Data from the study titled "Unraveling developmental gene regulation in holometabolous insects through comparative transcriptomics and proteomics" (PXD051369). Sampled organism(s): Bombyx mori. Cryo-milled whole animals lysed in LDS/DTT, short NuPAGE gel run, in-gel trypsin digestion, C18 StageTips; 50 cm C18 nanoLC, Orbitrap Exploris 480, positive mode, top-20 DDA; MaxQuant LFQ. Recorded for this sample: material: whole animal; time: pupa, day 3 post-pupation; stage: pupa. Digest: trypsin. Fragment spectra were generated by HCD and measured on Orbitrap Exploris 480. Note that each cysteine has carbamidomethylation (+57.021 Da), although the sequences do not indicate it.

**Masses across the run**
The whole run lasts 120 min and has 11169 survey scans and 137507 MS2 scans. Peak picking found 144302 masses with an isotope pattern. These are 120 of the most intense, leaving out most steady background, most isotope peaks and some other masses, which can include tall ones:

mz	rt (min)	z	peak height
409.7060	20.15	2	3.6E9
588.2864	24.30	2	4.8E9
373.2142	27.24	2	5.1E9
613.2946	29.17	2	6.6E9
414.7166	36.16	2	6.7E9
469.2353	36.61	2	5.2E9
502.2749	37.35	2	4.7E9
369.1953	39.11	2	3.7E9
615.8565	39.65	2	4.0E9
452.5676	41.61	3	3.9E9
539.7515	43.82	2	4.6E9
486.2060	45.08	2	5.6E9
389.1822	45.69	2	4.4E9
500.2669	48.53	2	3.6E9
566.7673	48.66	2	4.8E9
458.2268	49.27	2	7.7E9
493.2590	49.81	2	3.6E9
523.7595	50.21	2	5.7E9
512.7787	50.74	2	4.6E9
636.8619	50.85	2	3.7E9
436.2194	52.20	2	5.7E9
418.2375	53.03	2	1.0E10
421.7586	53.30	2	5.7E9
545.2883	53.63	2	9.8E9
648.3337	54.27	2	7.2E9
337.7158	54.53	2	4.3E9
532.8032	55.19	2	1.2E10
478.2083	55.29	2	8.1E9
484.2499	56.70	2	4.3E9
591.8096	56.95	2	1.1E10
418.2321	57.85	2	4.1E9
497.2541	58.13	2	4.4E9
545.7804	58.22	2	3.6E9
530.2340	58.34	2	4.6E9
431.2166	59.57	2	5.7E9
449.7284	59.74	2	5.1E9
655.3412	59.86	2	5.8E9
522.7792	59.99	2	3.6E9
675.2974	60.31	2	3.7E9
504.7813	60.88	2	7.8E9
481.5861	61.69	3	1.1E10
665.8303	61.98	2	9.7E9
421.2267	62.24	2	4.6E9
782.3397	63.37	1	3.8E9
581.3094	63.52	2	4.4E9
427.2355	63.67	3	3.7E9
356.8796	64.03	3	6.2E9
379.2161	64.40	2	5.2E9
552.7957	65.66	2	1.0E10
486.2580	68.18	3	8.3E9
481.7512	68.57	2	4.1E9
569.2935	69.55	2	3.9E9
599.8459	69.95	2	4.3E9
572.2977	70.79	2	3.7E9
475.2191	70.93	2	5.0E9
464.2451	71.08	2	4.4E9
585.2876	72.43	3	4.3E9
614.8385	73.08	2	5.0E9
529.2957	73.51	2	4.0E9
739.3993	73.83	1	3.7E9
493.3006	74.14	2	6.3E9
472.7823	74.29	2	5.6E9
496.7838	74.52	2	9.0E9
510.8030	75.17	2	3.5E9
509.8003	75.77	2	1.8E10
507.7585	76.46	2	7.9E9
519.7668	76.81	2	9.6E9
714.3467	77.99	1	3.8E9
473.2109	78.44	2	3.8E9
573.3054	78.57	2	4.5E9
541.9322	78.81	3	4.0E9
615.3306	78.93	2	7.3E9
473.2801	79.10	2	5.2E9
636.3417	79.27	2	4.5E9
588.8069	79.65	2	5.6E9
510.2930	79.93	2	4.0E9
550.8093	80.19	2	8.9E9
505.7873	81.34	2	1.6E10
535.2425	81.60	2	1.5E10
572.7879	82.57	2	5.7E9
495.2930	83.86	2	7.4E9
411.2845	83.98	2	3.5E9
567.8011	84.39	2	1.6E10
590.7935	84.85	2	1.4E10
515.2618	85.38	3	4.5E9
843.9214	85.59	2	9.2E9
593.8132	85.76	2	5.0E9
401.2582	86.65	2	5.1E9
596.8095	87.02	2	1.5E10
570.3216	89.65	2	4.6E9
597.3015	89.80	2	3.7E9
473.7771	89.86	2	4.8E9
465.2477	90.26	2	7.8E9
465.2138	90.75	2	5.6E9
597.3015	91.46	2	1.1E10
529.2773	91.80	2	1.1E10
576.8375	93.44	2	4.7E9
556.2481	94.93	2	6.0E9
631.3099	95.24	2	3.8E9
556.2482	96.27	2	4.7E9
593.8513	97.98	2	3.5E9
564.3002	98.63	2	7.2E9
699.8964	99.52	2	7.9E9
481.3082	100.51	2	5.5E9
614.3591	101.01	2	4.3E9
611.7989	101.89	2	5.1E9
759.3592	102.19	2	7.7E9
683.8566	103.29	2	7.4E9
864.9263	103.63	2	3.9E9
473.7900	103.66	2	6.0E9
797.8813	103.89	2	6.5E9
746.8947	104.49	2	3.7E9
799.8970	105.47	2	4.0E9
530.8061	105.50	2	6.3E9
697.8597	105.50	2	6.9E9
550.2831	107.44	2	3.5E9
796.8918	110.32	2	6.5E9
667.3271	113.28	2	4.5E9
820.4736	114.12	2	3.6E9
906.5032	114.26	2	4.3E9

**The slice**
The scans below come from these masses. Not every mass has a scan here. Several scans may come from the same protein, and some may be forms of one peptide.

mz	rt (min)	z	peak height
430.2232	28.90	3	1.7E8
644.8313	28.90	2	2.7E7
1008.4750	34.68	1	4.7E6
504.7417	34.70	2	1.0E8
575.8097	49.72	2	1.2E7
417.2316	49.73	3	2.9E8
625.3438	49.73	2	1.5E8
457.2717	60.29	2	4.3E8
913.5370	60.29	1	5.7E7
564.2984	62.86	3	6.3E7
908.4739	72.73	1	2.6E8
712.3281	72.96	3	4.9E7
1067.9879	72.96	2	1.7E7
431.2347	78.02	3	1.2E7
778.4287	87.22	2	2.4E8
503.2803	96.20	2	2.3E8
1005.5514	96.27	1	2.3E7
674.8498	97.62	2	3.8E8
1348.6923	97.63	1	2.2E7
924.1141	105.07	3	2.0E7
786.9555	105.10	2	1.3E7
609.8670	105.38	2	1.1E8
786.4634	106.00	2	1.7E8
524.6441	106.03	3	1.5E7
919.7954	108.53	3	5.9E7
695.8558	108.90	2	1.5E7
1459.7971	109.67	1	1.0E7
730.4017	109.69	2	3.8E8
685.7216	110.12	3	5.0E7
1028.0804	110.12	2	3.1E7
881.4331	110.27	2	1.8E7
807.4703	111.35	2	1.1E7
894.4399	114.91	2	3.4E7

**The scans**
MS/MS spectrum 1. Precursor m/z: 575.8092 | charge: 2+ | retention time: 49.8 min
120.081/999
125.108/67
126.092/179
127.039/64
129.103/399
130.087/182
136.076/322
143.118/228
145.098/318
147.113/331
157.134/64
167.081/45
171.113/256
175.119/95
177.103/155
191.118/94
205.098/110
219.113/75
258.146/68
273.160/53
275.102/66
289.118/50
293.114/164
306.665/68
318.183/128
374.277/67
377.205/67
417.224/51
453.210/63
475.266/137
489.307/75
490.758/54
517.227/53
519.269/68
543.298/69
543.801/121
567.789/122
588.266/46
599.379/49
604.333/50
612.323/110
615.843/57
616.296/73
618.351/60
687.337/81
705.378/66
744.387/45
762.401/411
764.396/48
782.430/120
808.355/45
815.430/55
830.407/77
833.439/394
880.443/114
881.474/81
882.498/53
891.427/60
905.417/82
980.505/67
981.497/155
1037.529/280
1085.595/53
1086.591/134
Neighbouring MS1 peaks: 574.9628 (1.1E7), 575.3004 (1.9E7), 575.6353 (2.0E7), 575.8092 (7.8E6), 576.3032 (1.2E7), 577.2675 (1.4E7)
Assignment: IGFAGTDDKVK (prob. 99%)
Source protein: Prostaglandin reductase 1 (778466, Q1HPR4)
Fragment assignments:
Imm-F	120.081
y1-H2O	129.103
y1-NH3	130.087
a2	143.118
y1	147.113
b2	171.113
internal-GF-CO	177.103
internal-FA-CO	191.118
internal-GF	205.098
internal-FA	219.113
b3	318.183
y3	374.277
y8 2+	417.224
y4	489.307
y9 2+	490.758
y10 2+	519.269
y5	604.333
y6	705.378
y7-H2O	744.387
y7	762.401
y8-H2O	815.430
y8	833.439
y9	980.505
y10	1037.529

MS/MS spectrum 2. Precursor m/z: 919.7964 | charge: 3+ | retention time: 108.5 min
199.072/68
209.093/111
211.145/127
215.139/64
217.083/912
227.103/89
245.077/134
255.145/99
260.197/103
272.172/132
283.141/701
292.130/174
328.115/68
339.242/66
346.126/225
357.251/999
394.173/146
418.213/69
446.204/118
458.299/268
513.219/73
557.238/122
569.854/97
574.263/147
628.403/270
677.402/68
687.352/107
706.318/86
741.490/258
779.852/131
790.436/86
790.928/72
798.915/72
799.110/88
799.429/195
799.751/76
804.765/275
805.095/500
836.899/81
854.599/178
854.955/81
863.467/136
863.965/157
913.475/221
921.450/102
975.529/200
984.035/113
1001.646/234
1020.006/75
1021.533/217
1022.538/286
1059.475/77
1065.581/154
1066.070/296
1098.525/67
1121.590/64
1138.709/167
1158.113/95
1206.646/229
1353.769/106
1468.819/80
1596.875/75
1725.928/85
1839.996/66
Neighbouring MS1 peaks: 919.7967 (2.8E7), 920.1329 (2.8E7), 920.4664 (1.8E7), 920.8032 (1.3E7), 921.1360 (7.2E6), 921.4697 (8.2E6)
Assignment: TDEPGQYQLEQDSQHFILGLTPLK (prob. 99%)
Source protein: Lipocalin/cytosolic fatty-acid binding domain-containing protein (A0A8R2AL08)
Fragment assignments:
b2-H2O	199.072
internal-EP-H2O	209.093
internal-PL	211.145
internal-LT	215.139
b2	217.083
internal-EP	227.103
internal-DE	245.077
y2	260.197
internal-PGQ	283.141
internal-QY	292.130
b3-H2O	328.115
y3-H2O	339.242
b3	346.126
y3	357.251
internal-PGQY	446.204
y4	458.299
y10 2+	569.854
internal-PGQYQ	574.263
y6	628.403
y12 2+	677.402
internal-PGQYQL	687.352
y7	741.490
y14-NH3 2+	790.436
y21 3+	804.765
y21 3+ isotope	805.095
y15-NH3 2+	854.955
y15 2+	863.467
y15 2+ isotope	863.965
y17-NH3 2+	975.529
y17 2+	984.035
y9	1001.646
y18 2+	1065.581
y10	1138.709
y20 2+	1158.113
y21 2+	1206.646
y13	1468.819
y14	1596.875
y15	1725.928

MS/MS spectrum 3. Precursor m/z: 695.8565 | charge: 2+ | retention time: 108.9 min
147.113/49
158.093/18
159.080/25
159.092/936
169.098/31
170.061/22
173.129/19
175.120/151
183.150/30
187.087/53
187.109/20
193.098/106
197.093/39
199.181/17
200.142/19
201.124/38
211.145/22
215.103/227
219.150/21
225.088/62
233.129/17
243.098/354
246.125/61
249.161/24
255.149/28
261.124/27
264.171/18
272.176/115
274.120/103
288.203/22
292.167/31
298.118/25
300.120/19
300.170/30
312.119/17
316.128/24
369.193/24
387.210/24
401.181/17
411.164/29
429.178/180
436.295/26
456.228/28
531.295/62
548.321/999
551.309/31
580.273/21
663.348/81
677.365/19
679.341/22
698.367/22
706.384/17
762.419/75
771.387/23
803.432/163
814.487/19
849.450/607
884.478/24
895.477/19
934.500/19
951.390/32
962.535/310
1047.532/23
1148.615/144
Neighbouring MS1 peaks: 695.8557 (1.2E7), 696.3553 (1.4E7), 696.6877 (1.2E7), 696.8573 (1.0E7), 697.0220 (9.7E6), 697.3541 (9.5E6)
Assignment: [Acetyl]-AEWISVDPYLR (prob. 75%)
Source protein: Prostaglandin reductase 1 (778466, Q1HPR4), if the peptide is right
Fragment assignments:
y1-NH3	158.093
Imm-W	159.092
internal-SV-H2O	169.098
internal-IS-CO	173.129
y1	175.120
internal-SV	187.109
internal-IS	201.124
a2	215.103
b2-H2O	225.088
internal-PY-CO	233.129
b2	243.098
internal-PY	261.124
internal-WI-CO	272.176
y2	288.203
internal-EW-H2O	298.118
internal-WI	300.170
internal-EW	316.128
a3	401.181
b3-H2O	411.164
b3	429.178
y4-NH3	531.295
y4	548.321
y5	663.348
y6	762.419
y7	849.450
y8	962.535
y9	1148.615

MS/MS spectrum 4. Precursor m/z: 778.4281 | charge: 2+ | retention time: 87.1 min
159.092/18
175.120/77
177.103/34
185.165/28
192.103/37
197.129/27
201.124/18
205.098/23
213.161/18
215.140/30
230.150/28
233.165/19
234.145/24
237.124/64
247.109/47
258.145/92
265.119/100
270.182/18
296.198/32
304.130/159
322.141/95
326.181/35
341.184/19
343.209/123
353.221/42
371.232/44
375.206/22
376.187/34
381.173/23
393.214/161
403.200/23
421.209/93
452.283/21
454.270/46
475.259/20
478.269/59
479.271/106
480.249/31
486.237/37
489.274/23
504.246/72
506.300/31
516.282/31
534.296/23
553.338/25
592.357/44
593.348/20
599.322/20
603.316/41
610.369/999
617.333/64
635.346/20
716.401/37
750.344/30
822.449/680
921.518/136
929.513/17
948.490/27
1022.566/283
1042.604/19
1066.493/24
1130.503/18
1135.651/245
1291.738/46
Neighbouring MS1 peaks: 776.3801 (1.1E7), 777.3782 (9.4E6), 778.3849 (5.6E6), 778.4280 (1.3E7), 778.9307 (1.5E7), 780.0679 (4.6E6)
Assignment: YTGVLTVPDPAVPAR (prob. 99%)
Source protein: Lipocalin/cytosolic fatty-acid binding domain-containing protein (A0A8R2AL08)
Fragment assignments:
y1	175.120
internal-VL-CO	185.165
internal-VP	197.129
internal-TV	201.124
internal-VL	213.161
internal-LT	215.140
a2	237.124
b2-H2O	247.109
internal-TGV	258.145
b2	265.119
internal-GVL	270.182
b3-H2O	304.130
b3	322.141
y3-NH3	326.181
y3	343.209
internal-TGVL	371.232
a4	393.214
b4-H2O	403.200
b4	421.209
internal-PDPAV	480.249
a5	506.300
b5-H2O	516.282
b5	534.296
y6-NH3	593.348
y6	610.369
b6-H2O	617.333
b6	635.346
b7-H2O	716.401
y8	822.449
y9	921.518
y10	1022.566
y11	1135.651
y13	1291.738

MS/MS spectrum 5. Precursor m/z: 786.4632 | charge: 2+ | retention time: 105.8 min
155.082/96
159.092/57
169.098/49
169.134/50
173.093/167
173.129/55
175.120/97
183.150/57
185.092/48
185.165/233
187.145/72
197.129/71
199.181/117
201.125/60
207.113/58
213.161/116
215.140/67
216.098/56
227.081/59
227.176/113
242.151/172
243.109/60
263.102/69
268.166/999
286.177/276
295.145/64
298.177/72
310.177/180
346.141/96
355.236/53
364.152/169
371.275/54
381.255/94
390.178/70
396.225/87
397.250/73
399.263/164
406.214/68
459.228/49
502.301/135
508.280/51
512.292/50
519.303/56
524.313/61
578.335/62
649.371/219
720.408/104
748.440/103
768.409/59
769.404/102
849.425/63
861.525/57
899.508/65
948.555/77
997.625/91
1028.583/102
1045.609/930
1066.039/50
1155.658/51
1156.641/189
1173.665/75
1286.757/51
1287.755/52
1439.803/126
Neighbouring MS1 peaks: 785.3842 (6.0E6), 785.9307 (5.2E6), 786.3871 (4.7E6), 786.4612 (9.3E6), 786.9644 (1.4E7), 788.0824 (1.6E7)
Assignment: ATILQPSLVFNQIK (prob. 99%)
Source protein: Prostaglandin reductase 1 (778466, Q1HPR4)
Fragment assignments:
b2-H2O	155.082
b2	173.093
internal-SL-CO	173.129
internal-PS	185.092
internal-LV-CO	185.165
internal-TI-CO	187.145
internal-TI-H2O	197.129
internal-IL-CO	199.181
internal-SL	201.125
internal-LV	213.161
internal-TI	215.140
internal-IL	227.176
internal-LQ	242.151
internal-NQ	243.109
b3-H2O	268.166
b3	286.177
internal-PSL	298.177
internal-ILQ	355.236
b4-H2O	381.255
internal-FNQ	390.178
internal-PSLV	397.250
b4	399.263
y4	502.301
y10-H2O 2+	578.335
y5	649.371
y6	748.440
y7	861.525
y8	948.555
y9-NH3	1028.583
y9	1045.609
y10-H2O	1155.658
y10-NH3	1156.641
y10	1173.665
y11	1286.757
y11 isotope	1287.755

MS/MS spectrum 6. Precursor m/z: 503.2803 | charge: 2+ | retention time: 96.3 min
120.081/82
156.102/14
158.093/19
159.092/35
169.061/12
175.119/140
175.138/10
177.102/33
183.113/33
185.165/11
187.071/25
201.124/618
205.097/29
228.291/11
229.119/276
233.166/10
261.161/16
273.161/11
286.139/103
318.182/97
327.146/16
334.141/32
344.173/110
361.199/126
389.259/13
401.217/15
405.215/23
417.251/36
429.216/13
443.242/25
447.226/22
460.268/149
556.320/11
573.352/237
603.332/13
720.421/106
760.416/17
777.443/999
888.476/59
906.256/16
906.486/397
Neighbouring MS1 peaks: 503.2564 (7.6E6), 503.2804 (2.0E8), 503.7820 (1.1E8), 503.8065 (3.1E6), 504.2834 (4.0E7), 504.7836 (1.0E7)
Assignment: VEGFLVWR (prob. 99%)
Source protein: Prostaglandin reductase 1 (778466, Q1HPR4)
Fragment assignments:
Imm-F	120.081
y1-NH3	158.093
Imm-W	159.092
internal-EG-H2O	169.061
y1	175.119
internal-GF-CO	177.102
internal-EG	187.071
a2	201.124
internal-GF	205.097
b2	229.119
internal-FL-CO	233.166
internal-FL	261.161
b3	286.139
internal-GFL	318.182
internal-EGF	334.141
y2-NH3	344.173
y2	361.199
internal-GFLV	417.251
y3-NH3	443.242
internal-EGFL	447.226
y3	460.268
y4-NH3	556.320
y4	573.352
y5	720.421
y6-NH3	760.416
y6	777.443
y7-H2O	888.476
y7	906.486

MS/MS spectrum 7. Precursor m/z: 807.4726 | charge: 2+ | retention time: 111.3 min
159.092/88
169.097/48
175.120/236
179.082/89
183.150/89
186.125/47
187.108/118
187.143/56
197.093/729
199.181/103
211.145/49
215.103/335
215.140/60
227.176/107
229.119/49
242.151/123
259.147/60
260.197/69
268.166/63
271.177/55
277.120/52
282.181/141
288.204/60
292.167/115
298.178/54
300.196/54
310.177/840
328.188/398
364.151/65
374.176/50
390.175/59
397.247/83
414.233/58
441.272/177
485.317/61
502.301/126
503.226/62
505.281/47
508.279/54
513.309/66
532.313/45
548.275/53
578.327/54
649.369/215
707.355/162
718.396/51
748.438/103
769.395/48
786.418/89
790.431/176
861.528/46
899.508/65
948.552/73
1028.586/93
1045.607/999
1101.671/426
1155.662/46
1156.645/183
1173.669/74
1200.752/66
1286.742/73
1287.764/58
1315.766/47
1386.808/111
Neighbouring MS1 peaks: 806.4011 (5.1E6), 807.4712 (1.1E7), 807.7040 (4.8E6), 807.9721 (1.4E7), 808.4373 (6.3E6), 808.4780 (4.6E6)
Relative to scan 5, this peptide measures about 42.02 Da heavier. Shared peaks include that scan's y4, y5, y6, y7, y8, y9, y10 and y11. Moved by the same mass: that scan's b3 to 328.188, b4 to 441.272.
Assignment: [Acetyl]-ATILQPSLVFNQIK (prob. 90%)
Source protein: Prostaglandin reductase 1 (778466, Q1HPR4)
Fragment assignments:
a2	187.108
internal-TI-CO	187.143
b2-H2O	197.093
internal-IL-CO	199.181
b2	215.103
internal-TI	215.140
internal-IL	227.176
internal-LQ	242.151
y2	260.197
internal-PSL	298.178
a3	300.196
b3-H2O	310.177
b3	328.188
internal-FNQ	390.175
internal-PSLV	397.247
b4	441.272
y4	502.301
y10-H2O 2+	578.327
y5	649.369
y6	748.438
y7	861.528
y8	948.552
y9-NH3	1028.586
y9	1045.607
y10-H2O	1155.662
y10-NH3	1156.645
y10	1173.669
y11	1286.742

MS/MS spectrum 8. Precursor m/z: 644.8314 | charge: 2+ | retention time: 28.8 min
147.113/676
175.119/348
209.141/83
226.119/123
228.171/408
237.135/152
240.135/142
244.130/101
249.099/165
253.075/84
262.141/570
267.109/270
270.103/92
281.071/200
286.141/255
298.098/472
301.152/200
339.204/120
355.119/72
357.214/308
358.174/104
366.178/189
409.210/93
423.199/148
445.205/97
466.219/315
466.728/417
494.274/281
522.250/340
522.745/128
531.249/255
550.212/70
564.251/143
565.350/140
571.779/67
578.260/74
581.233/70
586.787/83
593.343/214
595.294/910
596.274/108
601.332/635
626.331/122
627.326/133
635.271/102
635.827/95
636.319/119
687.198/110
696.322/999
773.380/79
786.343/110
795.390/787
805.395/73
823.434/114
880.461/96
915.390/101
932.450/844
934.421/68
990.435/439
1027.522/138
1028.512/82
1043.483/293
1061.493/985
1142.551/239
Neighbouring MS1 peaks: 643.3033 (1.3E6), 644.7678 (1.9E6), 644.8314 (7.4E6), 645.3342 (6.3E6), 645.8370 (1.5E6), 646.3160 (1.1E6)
Assignment: VKEHVTEGFDK (prob. 99%)
Source protein: Prostaglandin reductase 1 (778466, Q1HPR4)
Fragment assignments:
y1	147.113
internal-HV-CO	209.141
b2	228.171
internal-HV	237.135
y2-H2O	244.130
internal-EH-H2O	249.099
y2	262.141
internal-EH	267.109
b3-H2O	339.204
b3	357.214
internal-EHV	366.178
y3	409.210
y8 2+	466.728
b4	494.274
y9 2+	531.249
a5	565.350
b10 2+	571.779
y10-NH3 2+	586.787
b5	593.343
y10 2+	595.294
parent-H2O 2+	635.827
parent-NH3 2+	636.319
y6	696.322
y7	795.390
b7	823.434
b8	880.461
y8	932.450
b9	1027.522
y9-H2O	1043.483
y9	1061.493
b10	1142.551

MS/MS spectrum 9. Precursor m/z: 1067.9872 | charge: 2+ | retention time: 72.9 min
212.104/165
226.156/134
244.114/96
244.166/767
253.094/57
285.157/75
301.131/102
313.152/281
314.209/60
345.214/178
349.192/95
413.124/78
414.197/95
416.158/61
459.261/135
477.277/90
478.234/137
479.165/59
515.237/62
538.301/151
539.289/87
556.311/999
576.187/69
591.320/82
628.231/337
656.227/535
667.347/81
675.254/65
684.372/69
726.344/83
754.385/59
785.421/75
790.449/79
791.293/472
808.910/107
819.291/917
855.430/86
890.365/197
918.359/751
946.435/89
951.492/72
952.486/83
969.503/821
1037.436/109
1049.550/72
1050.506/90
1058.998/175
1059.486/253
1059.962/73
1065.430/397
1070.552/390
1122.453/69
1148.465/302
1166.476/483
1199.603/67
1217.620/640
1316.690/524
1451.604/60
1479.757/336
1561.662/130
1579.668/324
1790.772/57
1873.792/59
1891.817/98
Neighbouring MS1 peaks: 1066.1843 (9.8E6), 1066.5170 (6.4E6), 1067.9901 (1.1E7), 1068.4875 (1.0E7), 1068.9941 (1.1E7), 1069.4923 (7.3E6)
Assignment: GWCDHYVFTPSTQPNTPK (prob. 99%)
Source protein: Prostaglandin reductase 1 (778466, Q1HPR4)
Fragment assignments:
internal-PN	212.104
y2-H2O	226.156
y2	244.166
internal-DH	253.094
internal-HY	301.131
internal-PNT	313.152
y3	345.214
internal-CDH	413.124
internal-PSTQ	414.197
internal-DHY	416.158
y4	459.261
y5-H2O	538.301
y5-NH3	539.289
y5	556.311
internal-CDHY	576.187
a5	628.231
b5	656.227
y6-NH3	667.347
y6	684.372
y7	785.421
a6	791.293
y14 2+	808.910
b6	819.291
y8-NH3	855.430
a7	890.365
b7	918.359
y16 2+	946.435
y9-H2O	951.492
y9-NH3	952.486
y9	969.503
a8	1037.436
parent-NH3 2+	1059.486
b8	1065.430
y10	1070.552
b9-H2O	1148.465
b9	1166.476
y11-H2O	1199.603
y11	1217.620
y12	1316.690
b12	1451.604
y13	1479.757
b13-H2O	1561.662
b13	1579.668
b15	1790.772
b16-H2O	1873.792
b16	1891.817

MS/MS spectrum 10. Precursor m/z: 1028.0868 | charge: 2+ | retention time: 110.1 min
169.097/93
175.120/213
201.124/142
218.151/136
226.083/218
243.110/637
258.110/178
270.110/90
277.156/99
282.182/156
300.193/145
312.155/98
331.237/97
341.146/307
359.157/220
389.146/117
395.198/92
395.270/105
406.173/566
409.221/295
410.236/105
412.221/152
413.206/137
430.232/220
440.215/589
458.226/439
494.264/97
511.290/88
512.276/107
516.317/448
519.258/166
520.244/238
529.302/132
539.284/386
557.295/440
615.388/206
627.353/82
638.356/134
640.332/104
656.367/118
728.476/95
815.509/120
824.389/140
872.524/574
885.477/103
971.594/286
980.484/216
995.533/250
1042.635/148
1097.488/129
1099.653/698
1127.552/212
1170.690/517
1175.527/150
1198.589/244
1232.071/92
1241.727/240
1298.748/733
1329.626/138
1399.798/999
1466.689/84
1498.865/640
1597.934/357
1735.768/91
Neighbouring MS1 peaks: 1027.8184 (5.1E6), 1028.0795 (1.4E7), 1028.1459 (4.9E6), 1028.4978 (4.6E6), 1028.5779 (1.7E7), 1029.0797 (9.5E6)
Assignment: AGETVVVTGAAGAVGSLVGQIAK (prob. 90%)
Source protein: Prostaglandin reductase 1 (778466, Q1HPR4)
Fragment assignments:
y2-NH3	201.124
y2	218.151
b3	258.110
internal-TVV-H2O	282.182
internal-TVV	300.193
y3	331.237
b4-H2O	341.146
b4	359.157
a5	430.232
b5-H2O	440.215
b5	458.226
y5	516.317
a6	529.302
b6-H2O	539.284
b6	557.295
y6	615.388
b7-H2O	638.356
b7	656.367
y7	728.476
y8	815.509
y9	872.524
b10	885.477
y10	971.594
y11	1042.635
y12	1099.653
y13	1170.690
y14	1241.727
y15	1298.748
y16	1399.798
y17	1498.865
y18	1597.934

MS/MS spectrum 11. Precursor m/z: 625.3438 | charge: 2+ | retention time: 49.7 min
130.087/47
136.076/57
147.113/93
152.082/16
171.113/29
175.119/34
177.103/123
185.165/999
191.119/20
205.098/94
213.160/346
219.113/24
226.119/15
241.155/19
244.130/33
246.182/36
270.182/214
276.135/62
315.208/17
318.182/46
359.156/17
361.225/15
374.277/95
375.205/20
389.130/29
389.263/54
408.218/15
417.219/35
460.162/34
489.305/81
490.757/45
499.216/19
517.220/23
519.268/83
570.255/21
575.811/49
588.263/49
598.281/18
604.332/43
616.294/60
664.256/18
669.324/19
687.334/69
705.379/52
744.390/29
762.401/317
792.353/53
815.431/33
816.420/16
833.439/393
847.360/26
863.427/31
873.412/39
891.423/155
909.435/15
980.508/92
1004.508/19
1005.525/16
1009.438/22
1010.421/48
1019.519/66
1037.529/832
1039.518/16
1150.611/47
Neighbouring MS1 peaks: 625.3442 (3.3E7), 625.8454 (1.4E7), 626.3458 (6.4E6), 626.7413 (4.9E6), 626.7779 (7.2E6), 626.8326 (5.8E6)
Compared with scan 1, this peptide measures about 99.07 Da heavier. The two peak together, so the shorter may have broken off the longer in the ion source. Recurring here: scan 1's y6, y7, y8, y8 2+, y9, y9 2+, y10 and y10 2+. Moved by the same mass: that scan's b2 to 270.182 (b3 here).
Assignment: VIGFAGTDDKVK (prob. 99%)
Source protein: Prostaglandin reductase 1 (778466, Q1HPR4)
Fragment assignments:
y1-NH3	130.087
y1	147.113
internal-IG	171.113
internal-GF-CO	177.103
a2	185.165
internal-FA-CO	191.119
internal-GF	205.098
b2	213.160
internal-FA	219.113
internal-DK	244.130
y2	246.182
b3	270.182
internal-GFA	276.135
internal-IGF	318.182
internal-DDK	359.156
y3	374.277
internal-GTDD	389.130
y8-H2O 2+	408.218
y8 2+	417.219
y4	489.305
y9 2+	490.757
y10 2+	519.268
y11 2+	575.811
y5	604.332
y6	705.379
y7-H2O	744.390
y7	762.401
y8-H2O	815.431
y8-NH3	816.420
y8	833.439
y9	980.508
b10	1004.508
y10-H2O	1019.519
y10	1037.529
y11	1150.611

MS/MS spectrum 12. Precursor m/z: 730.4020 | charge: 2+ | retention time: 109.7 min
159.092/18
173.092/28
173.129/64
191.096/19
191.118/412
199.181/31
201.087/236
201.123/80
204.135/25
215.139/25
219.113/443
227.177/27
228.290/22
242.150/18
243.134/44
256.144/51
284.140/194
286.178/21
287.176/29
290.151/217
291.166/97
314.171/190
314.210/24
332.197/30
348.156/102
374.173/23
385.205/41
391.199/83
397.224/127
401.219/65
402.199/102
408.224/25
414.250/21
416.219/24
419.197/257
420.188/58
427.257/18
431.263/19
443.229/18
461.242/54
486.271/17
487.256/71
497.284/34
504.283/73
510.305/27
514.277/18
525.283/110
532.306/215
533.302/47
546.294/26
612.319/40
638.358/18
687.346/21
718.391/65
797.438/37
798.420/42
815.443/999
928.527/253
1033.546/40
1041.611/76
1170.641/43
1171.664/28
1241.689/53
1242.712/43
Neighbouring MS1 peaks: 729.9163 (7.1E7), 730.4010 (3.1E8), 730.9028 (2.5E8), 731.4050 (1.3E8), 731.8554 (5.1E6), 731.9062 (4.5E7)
Assignment: AFAEIIPWIQSGK (prob. 99%)
Source protein: Prostaglandin reductase 1 (778466, Q1HPR4)
Fragment assignments:
Imm-W	159.092
internal-AE-CO	173.092
a2	191.118
internal-II-CO	199.181
internal-AE	201.087
y2	204.135
internal-EI-CO	215.139
b2	219.113
internal-II	227.177
internal-IQ	242.150
internal-EI	243.134
internal-PW-CO	256.144
internal-PW	284.140
b3	290.151
y3	291.166
internal-AEI	314.171
internal-FAE	348.156
a4	391.199
internal-IPW	397.224
y4-H2O	401.219
y4-NH3	402.199
y7 2+	408.224
b4	419.197
internal-AEII	427.257
internal-FAEI	461.242
internal-IIPW	510.305
internal-PWIQ	525.283
y5	532.306
internal-PWIQS	612.319
y6	718.391
y7-H2O	797.438
y7-NH3	798.420
y7	815.443
y8	928.527
y9	1041.611
y10	1170.641
y11	1241.689

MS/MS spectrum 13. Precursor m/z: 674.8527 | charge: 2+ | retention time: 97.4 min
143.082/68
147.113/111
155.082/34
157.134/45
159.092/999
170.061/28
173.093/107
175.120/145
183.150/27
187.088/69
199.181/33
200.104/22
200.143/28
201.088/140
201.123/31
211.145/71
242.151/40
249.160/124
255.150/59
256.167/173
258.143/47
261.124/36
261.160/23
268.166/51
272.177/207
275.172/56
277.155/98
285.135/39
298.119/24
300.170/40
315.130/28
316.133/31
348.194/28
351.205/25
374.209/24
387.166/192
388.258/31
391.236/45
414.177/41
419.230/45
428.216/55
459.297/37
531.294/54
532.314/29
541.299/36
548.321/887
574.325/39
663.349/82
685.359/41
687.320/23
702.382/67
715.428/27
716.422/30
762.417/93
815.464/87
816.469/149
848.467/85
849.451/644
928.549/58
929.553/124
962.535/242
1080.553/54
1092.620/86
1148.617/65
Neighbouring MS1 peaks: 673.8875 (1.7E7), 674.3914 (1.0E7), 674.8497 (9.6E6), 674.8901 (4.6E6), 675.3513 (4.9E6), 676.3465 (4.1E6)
Assignment: AEWISVDPYLR (prob. 99%)
Source protein: Prostaglandin reductase 1 (778466, Q1HPR4)
Fragment assignments:
Imm-W	159.092
a2	173.093
y1	175.120
b2	201.088
internal-IS	201.123
internal-YL-CO	249.160
internal-PY	261.124
internal-WI-CO	272.177
internal-YL	277.155
internal-EW-H2O	298.119
internal-WI	300.170
internal-EW	316.133
internal-PYL	374.209
b3	387.166
y4-NH3	531.294
y4	548.321
y5	663.349
y6	762.417
y7	849.451
y8	962.535
y9	1148.617

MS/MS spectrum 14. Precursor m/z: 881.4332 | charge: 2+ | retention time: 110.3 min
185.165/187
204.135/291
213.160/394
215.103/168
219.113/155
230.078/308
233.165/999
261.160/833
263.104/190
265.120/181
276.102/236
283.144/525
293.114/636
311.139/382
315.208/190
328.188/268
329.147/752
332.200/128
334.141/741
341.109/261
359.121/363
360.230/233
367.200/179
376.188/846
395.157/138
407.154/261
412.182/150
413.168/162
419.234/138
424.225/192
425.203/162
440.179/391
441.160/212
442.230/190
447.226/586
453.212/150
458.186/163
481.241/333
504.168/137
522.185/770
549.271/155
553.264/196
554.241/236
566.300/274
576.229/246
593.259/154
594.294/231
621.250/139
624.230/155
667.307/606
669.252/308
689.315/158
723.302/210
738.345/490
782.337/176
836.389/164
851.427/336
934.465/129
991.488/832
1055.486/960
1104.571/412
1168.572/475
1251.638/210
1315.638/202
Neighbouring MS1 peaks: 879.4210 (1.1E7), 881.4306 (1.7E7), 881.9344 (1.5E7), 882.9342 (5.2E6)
Assignment: LFDAFIGM[Oxidation]LAGENYGK (prob. 99%)
Source protein: Prostaglandin reductase 1 (778466, Q1HPR4)
Fragment assignments:
y2	204.135
a2	233.165
b2	261.160
internal-AFI	332.200
internal-FDA	334.141
y3	367.200
b3	376.188
b4	447.226
y4	481.241
a5	566.300
y5-NH3	593.259
b5	594.294
y6	667.307
y7	738.345
y8	851.427
y9-CH4SO	934.465
y10-CH4SO	991.488
y10	1055.486
y11-CH4SO	1104.571
y11	1168.572
y12-CH4SO	1251.638
y12	1315.638

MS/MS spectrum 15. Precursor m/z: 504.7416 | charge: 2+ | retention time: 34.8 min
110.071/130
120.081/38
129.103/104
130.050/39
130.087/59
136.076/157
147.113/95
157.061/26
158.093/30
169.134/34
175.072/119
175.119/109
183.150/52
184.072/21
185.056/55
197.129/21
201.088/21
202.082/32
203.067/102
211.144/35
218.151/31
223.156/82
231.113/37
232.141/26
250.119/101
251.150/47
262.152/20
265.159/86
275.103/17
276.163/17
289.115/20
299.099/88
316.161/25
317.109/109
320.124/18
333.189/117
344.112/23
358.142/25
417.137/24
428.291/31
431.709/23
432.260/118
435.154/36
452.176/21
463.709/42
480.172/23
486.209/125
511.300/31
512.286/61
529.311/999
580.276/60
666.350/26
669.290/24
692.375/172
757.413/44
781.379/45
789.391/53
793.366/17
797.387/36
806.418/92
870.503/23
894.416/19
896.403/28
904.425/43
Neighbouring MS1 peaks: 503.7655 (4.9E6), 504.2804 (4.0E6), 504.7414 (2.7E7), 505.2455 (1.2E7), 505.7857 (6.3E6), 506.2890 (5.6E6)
Assignment: DSNYPVGTR (prob. 99%)
Source protein: Prostaglandin reductase 1 (778466, Q1HPR4)
Fragment assignments:
Imm-Y	136.076
y1-NH3	158.093
internal-PV-CO	169.134
a2	175.072
y1	175.119
internal-SN-H2O	184.072
b2-H2O	185.056
internal-PV	197.129
internal-SN	202.082
b2	203.067
y5 2+	265.159
a3	289.115
b3-H2O	299.099
y3-NH3	316.161
b3	317.109
y3	333.189
y4	432.260
a4	452.176
b4	480.172
y5-H2O	511.300
y5-NH3	512.286
y5	529.311
y6	692.375
y7-NH3	789.391
y7	806.418

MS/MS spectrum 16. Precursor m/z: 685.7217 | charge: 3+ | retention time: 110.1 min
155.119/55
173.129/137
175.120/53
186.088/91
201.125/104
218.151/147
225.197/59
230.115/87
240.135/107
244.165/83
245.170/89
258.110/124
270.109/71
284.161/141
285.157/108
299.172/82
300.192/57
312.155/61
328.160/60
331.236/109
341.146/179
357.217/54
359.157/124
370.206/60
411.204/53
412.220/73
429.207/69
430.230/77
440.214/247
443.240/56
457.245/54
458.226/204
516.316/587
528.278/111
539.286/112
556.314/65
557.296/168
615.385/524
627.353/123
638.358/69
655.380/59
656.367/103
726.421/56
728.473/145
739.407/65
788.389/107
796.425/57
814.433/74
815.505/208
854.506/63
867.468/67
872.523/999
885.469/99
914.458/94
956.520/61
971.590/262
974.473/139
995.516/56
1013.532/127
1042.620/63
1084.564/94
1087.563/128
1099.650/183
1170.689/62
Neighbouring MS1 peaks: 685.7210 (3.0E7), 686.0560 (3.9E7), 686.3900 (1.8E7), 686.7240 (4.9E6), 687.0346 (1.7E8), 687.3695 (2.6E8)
The same neutral mass as scan 10, at another charge and at about the same time. Recurring here: scan 10's y6, y7, y8, y9, y10, y11, y12 and y13.
Assignment: AGETVVVTGAAGAVGSLVGQIAK (prob. 99%)
Source protein: Prostaglandin reductase 1 (778466, Q1HPR4)
Fragment assignments:
internal-GQ	186.088
y2-NH3	201.125
y2	218.151
a3	230.115
b3	258.110
internal-VGQ	285.157
internal-GQI	299.172
internal-TVV	300.192
y3	331.236
b4-H2O	341.146
internal-VVTG	357.217
b4	359.157
a5	430.230
b5-H2O	440.214
b5	458.226
y5	516.316
b6-H2O	539.286
b6	557.296
y6	615.385
b7-H2O	638.358
b7	656.367
y7	728.473
b8-H2O	739.407
b9-H2O	796.425
b9	814.433
y8	815.505
y9-H2O	854.506
b10-H2O	867.468
y9	872.523
b10	885.469
y10	971.590
b12-H2O	995.516
b12	1013.532
y11	1042.620
b13	1084.564
y12	1099.650
y13	1170.689

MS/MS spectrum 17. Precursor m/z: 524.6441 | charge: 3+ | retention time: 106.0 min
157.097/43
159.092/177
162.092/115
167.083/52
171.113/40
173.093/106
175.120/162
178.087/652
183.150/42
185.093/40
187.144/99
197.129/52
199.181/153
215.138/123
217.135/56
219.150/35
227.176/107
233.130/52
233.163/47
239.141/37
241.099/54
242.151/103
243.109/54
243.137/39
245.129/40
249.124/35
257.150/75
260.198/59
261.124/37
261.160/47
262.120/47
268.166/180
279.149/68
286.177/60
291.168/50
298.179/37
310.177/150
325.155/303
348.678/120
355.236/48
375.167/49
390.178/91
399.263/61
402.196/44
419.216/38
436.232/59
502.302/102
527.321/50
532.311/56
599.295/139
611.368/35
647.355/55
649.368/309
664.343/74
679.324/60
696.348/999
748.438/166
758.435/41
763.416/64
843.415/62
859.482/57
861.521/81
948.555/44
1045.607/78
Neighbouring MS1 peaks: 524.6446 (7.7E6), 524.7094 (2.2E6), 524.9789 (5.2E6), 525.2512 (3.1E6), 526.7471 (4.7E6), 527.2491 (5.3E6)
The same neutral mass as scan 5, in a different charge state and at about the same time. Recurring here: scan 5's b3, b4, y4, y5, y6, y7, y8 and y9.
Assignment: ATILQPSLVFNQIK (prob. 99%)
Source protein: Prostaglandin reductase 1 (778466, Q1HPR4)
Fragment assignments:
b2	173.093
y2	260.198
b3-H2O	268.166
b3	286.177
internal-PSL	298.179
internal-ILQ	355.236
internal-FNQ	390.178
b4	399.263
y4	502.302
b5	527.321
y5	649.368
y6	748.438
y7	861.521
y8	948.555
y9	1045.607

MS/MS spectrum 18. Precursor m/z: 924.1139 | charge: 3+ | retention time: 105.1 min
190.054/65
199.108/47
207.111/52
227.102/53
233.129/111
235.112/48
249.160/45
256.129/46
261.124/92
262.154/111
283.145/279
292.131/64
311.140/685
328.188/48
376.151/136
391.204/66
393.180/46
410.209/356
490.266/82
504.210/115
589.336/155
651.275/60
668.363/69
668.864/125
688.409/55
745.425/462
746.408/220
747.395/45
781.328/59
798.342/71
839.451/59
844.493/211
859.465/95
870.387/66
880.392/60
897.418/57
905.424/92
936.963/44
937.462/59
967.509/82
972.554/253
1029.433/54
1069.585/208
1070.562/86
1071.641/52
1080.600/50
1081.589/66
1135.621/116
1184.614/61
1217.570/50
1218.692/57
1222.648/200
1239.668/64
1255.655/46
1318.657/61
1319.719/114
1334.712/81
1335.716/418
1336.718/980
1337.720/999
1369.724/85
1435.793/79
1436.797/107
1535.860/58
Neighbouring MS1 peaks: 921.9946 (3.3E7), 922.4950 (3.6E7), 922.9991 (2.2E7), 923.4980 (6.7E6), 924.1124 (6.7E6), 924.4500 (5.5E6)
Assignment: unassigned

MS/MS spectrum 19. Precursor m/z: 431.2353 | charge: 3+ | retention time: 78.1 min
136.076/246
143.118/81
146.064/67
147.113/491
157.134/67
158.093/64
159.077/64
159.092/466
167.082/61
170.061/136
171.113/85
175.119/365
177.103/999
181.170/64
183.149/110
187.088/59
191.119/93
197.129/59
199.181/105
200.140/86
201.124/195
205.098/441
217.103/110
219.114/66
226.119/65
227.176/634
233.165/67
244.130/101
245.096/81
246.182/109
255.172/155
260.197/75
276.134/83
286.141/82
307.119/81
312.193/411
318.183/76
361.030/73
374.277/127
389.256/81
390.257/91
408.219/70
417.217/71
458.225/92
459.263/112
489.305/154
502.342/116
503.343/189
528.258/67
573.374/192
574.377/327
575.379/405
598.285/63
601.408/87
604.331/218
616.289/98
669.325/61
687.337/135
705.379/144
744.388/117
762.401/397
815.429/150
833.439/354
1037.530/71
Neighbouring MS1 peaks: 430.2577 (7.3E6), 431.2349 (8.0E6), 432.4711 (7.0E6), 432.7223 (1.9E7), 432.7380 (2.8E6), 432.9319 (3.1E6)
Compared with scan 11, the neutral mass is about 42.01 Da heavier. Recurring here: scan 11's y2, y3, y4, y5, y6, y7, y8 and y10. Shifted by that mass: scan 11's b2 to 255.172, b3 to 312.193.
Assignment: [Acetyl]-VIGFAGTDDKVK (prob. 90%)
Source protein: Prostaglandin reductase 1 (778466, Q1HPR4)
Fragment assignments:
y1	147.113
a2	227.176
y2	246.182
b2	255.172
internal-GFA	276.134
b3	312.193
internal-IGF	318.183
y3	374.277
y8-H2O 2+	408.219
internal-DDKV	458.225
b4	459.263
y4	489.305
y5	604.331
y6	705.379
y7-H2O	744.388
y7	762.401
y8-H2O	815.429
y8	833.439
y10	1037.530

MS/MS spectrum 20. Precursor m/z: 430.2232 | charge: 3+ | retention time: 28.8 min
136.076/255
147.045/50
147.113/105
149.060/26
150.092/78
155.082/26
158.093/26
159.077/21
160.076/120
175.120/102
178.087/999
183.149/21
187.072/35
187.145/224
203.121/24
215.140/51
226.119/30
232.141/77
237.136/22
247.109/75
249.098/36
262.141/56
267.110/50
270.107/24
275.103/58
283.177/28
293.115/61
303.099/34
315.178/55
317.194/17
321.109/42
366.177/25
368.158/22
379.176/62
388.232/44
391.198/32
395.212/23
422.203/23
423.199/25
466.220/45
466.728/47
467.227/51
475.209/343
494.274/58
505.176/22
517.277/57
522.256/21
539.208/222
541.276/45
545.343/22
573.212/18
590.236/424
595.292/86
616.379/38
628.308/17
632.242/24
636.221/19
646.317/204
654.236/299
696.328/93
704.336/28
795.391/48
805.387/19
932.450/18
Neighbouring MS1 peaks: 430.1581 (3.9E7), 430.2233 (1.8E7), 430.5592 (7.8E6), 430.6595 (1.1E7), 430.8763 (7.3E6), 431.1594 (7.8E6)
Same neutral mass as scan 8, in a different charge state and at about the same time. Recurring here: scan 8's b4, y1, y2, y6, y7, y8, y8 2+ and y10 2+.
Assignment: VKEHVTEGFDK (prob. 90%)
Source protein: Prostaglandin reductase 1 (778466, Q1HPR4)
Fragment assignments:
y1	147.113
y2	262.141
y3-H2O	391.198
y8 2+	466.728
y8 2+ isotope	467.227
b4	494.274
y10 2+	595.292
y6	696.328
y7	795.391
y8	932.450

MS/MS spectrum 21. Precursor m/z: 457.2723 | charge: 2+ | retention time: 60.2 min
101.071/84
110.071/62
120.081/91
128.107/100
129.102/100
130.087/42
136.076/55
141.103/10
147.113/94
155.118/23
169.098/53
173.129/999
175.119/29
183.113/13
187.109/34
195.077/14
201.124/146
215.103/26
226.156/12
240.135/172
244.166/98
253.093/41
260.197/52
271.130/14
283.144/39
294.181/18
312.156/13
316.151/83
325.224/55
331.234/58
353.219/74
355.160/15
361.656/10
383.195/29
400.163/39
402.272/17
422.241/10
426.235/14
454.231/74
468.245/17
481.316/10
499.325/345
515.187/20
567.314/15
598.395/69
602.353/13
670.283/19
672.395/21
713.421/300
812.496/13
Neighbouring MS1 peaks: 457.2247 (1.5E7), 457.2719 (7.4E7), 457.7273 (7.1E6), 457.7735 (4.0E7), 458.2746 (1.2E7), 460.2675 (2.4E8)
Assignment: TVDVPAALK (prob. 99%)
Source protein: Prostaglandin reductase 1 (778466, Q1HPR4)
Fragment assignments:
y1-H2O	129.102
y1-NH3	130.087
internal-PA-CO	141.103
y1	147.113
internal-PA	169.098
a2	173.129
b2-H2O	183.113
internal-VD-CO	187.109
b2	201.124
internal-VD	215.103
internal-PAA	240.135
y2	260.197
internal-DVP	312.156
b3	316.151
y3	331.234
internal-PAAL	353.219
internal-DVPA	383.195
y4	402.272
y5	499.325
y6	598.395
y7	713.421
y8	812.496

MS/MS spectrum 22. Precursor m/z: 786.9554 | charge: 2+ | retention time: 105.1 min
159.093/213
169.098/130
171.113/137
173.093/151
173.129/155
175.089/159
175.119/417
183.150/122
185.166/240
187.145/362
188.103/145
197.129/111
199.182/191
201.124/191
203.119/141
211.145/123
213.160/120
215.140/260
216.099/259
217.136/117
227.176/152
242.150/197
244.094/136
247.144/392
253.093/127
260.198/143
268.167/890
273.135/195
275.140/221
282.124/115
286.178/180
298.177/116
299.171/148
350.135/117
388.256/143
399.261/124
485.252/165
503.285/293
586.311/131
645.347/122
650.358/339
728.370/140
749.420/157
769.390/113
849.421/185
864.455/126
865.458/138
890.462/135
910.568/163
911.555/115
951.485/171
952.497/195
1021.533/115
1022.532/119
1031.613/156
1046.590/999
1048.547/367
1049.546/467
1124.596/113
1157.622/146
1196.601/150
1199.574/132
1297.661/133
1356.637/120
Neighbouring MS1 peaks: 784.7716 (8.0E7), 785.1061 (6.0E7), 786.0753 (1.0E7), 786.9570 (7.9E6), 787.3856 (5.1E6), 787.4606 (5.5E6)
Compared with scan 5, this peptide measures about 0.98 Da heavier. The peaks in common include that scan's b2, b3 and b4. Shifted by that mass: scan 5's y4 to 503.285, y5 to 650.358, y6 to 749.420, y9 to 1046.590.
Assignment: ATILQPSLVFN[Deamidated]QIK (prob. 98%)
Source protein: Prostaglandin reductase 1 (778466, Q1HPR4)
Fragment assignments:
b2	173.093
y2	260.198
b3-H2O	268.167
b3	286.178
internal-PSL	298.177
y3	388.256
b4	399.261
y4	503.285
y5	650.358
y6	749.420
y9	1046.590
y10-NH3	1157.622

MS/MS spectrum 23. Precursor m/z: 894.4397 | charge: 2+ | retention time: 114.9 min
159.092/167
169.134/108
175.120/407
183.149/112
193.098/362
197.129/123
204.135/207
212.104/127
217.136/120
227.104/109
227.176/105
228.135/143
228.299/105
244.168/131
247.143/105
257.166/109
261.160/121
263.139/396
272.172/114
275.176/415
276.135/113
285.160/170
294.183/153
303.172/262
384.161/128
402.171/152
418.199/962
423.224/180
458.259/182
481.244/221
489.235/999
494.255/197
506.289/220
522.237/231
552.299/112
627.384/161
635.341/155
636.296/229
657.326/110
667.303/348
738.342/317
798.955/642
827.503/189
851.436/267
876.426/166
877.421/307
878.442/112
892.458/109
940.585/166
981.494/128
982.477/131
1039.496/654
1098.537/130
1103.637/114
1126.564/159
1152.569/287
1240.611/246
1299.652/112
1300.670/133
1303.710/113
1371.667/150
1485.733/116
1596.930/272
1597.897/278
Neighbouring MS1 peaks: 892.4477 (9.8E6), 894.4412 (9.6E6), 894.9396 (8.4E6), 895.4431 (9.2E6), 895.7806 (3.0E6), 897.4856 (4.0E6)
Relative to scan 14, the neutral mass is about 26.01 Da heavier. Recurring here: that scan's y2, y4, y6, y7 and y8.
Assignment: [Acetyl]-LFDAFIGMLAGENYGK (prob. 90%)
Source protein: Prostaglandin reductase 1 (778466, Q1HPR4)
Fragment assignments:
y2	204.135
internal-FI	261.160
a2	275.176
b2-H2O	285.160
b2	303.172
b3	418.199
y4	481.244
b4	489.235
b5	636.296
y6	667.303
y7	738.342
y8	851.436
y9	982.477
y10	1039.496
y11	1152.569
y12	1299.652
y14	1485.733

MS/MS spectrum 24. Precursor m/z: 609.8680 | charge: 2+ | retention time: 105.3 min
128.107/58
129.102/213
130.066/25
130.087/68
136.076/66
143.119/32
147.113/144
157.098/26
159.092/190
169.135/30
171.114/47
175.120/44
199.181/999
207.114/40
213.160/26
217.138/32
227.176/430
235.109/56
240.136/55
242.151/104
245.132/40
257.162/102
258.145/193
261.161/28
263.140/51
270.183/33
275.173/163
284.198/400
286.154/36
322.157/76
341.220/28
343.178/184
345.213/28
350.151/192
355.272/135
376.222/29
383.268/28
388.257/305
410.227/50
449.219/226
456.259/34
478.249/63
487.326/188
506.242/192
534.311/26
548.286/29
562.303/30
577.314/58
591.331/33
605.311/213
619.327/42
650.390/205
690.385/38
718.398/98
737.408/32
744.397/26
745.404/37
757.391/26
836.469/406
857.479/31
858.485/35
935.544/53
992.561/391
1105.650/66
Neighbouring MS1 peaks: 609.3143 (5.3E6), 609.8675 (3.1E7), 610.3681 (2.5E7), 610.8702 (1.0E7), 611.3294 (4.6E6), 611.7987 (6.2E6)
Assignment: LLGVWYVIQK (prob. 99%)
Source protein: Lipocalin/cytosolic fatty-acid binding domain-containing protein (A0A8R2AL08)
Fragment assignments:
y1-H2O	129.102
y1-NH3	130.087
Imm-Y	136.076
internal-LG-CO	143.119
y1	147.113
internal-GV	157.098
Imm-W	159.092
internal-LG	171.114
a2	199.181
internal-VI	213.160
b2	227.176
internal-IQ	242.151
y2-H2O	257.162
y2-NH3	258.145
internal-YV	263.140
internal-LGV	270.183
y2	275.173
b3	284.198
internal-VW	286.154
internal-WY-CO	322.157
internal-VIQ	341.220
internal-GVW	343.178
internal-WY	350.151
a4	355.272
internal-YVI	376.222
b4	383.268
y3	388.257
y6-NH3 2+	410.227
internal-VWY	449.219
y4	487.326
internal-GVWY	506.242
internal-VWYV	548.286
internal-WYVI	562.303
y5	650.390
y6	836.469
y7	935.544
y8	992.561
y9	1105.650

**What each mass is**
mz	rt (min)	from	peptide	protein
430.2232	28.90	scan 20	VKEHVTEGFDK	Prostaglandin reductase 1 (Q1HPR4)
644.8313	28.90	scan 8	VKEHVTEGFDK	Prostaglandin reductase 1 (Q1HPR4)
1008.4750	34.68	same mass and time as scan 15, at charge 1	DSNYPVGTR	Prostaglandin reductase 1 (Q1HPR4)
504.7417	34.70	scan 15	DSNYPVGTR	Prostaglandin reductase 1 (Q1HPR4)
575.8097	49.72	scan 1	IGFAGTDDKVK	Prostaglandin reductase 1 (Q1HPR4)
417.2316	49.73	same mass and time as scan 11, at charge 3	VIGFAGTDDKVK	Prostaglandin reductase 1 (Q1HPR4)
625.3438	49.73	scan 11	VIGFAGTDDKVK	Prostaglandin reductase 1 (Q1HPR4)
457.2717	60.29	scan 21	TVDVPAALK	Prostaglandin reductase 1 (Q1HPR4)
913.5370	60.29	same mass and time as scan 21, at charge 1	TVDVPAALK	Prostaglandin reductase 1 (Q1HPR4)
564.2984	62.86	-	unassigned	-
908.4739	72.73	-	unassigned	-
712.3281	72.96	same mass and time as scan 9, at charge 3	GWCDHYVFTPSTQPNTPK	Prostaglandin reductase 1 (Q1HPR4)
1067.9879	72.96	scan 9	GWCDHYVFTPSTQPNTPK	Prostaglandin reductase 1 (Q1HPR4)
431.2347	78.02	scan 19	[Acetyl]-VIGFAGTDDKVK	Prostaglandin reductase 1 (Q1HPR4)
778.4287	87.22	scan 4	YTGVLTVPDPAVPAR	Lipocalin/cytosolic fatty-acid binding domain-containing protein (A0A8R2AL08)
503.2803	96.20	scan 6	VEGFLVWR	Prostaglandin reductase 1 (Q1HPR4)
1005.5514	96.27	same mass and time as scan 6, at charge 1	VEGFLVWR	Prostaglandin reductase 1 (Q1HPR4)
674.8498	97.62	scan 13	AEWISVDPYLR	Prostaglandin reductase 1 (Q1HPR4)
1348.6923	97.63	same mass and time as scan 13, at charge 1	AEWISVDPYLR	Prostaglandin reductase 1 (Q1HPR4)
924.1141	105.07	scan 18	unassigned	-
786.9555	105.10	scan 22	ATILQPSLVFN[Deamidated]QIK	Prostaglandin reductase 1 (Q1HPR4)
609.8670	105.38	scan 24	LLGVWYVIQK	Lipocalin/cytosolic fatty-acid binding domain-containing protein (A0A8R2AL08)
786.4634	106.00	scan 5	ATILQPSLVFNQIK	Prostaglandin reductase 1 (Q1HPR4)
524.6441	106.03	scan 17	ATILQPSLVFNQIK	Prostaglandin reductase 1 (Q1HPR4)
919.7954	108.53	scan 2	TDEPGQYQLEQDSQHFILGLTPLK	Lipocalin/cytosolic fatty-acid binding domain-containing protein (A0A8R2AL08)
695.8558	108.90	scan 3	[Acetyl]-AEWISVDPYLR (uncertain)	Prostaglandin reductase 1 (Q1HPR4), if the peptide is right
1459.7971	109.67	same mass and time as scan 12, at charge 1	AFAEIIPWIQSGK	Prostaglandin reductase 1 (Q1HPR4)
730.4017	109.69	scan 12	AFAEIIPWIQSGK	Prostaglandin reductase 1 (Q1HPR4)
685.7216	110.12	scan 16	AGETVVVTGAAGAVGSLVGQIAK	Prostaglandin reductase 1 (Q1HPR4)
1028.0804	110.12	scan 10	AGETVVVTGAAGAVGSLVGQIAK	Prostaglandin reductase 1 (Q1HPR4)
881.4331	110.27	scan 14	LFDAFIGM[Oxidation]LAGENYGK	Prostaglandin reductase 1 (Q1HPR4)
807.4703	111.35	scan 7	[Acetyl]-ATILQPSLVFNQIK	Prostaglandin reductase 1 (Q1HPR4)
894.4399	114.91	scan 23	[Acetyl]-LFDAFIGMLAGENYGK	Prostaglandin reductase 1 (Q1HPR4)

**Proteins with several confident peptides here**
- Scans 1, 5, 6, 7, 8, 9, 10, 11, 12, 13, 14, 15, 16, 17, 19, 20, 21, 22 and 23: 12 peptides of Prostaglandin reductase 1 (778466, Q1HPR4). These scans cover residues 41-51, 76-84, 90-107, 147-169, 175-186, 202-210, 261-282, 289-301 and 304-330 of its 335 residues. Scan 3 may belong here too.
- Scans 2, 4 and 24: 3 peptides of Lipocalin/cytosolic fatty-acid binding domain-containing protein (A0A8R2AL08). These scans cover residues 40-49, 64-87 and 92-106 of its 269 residues.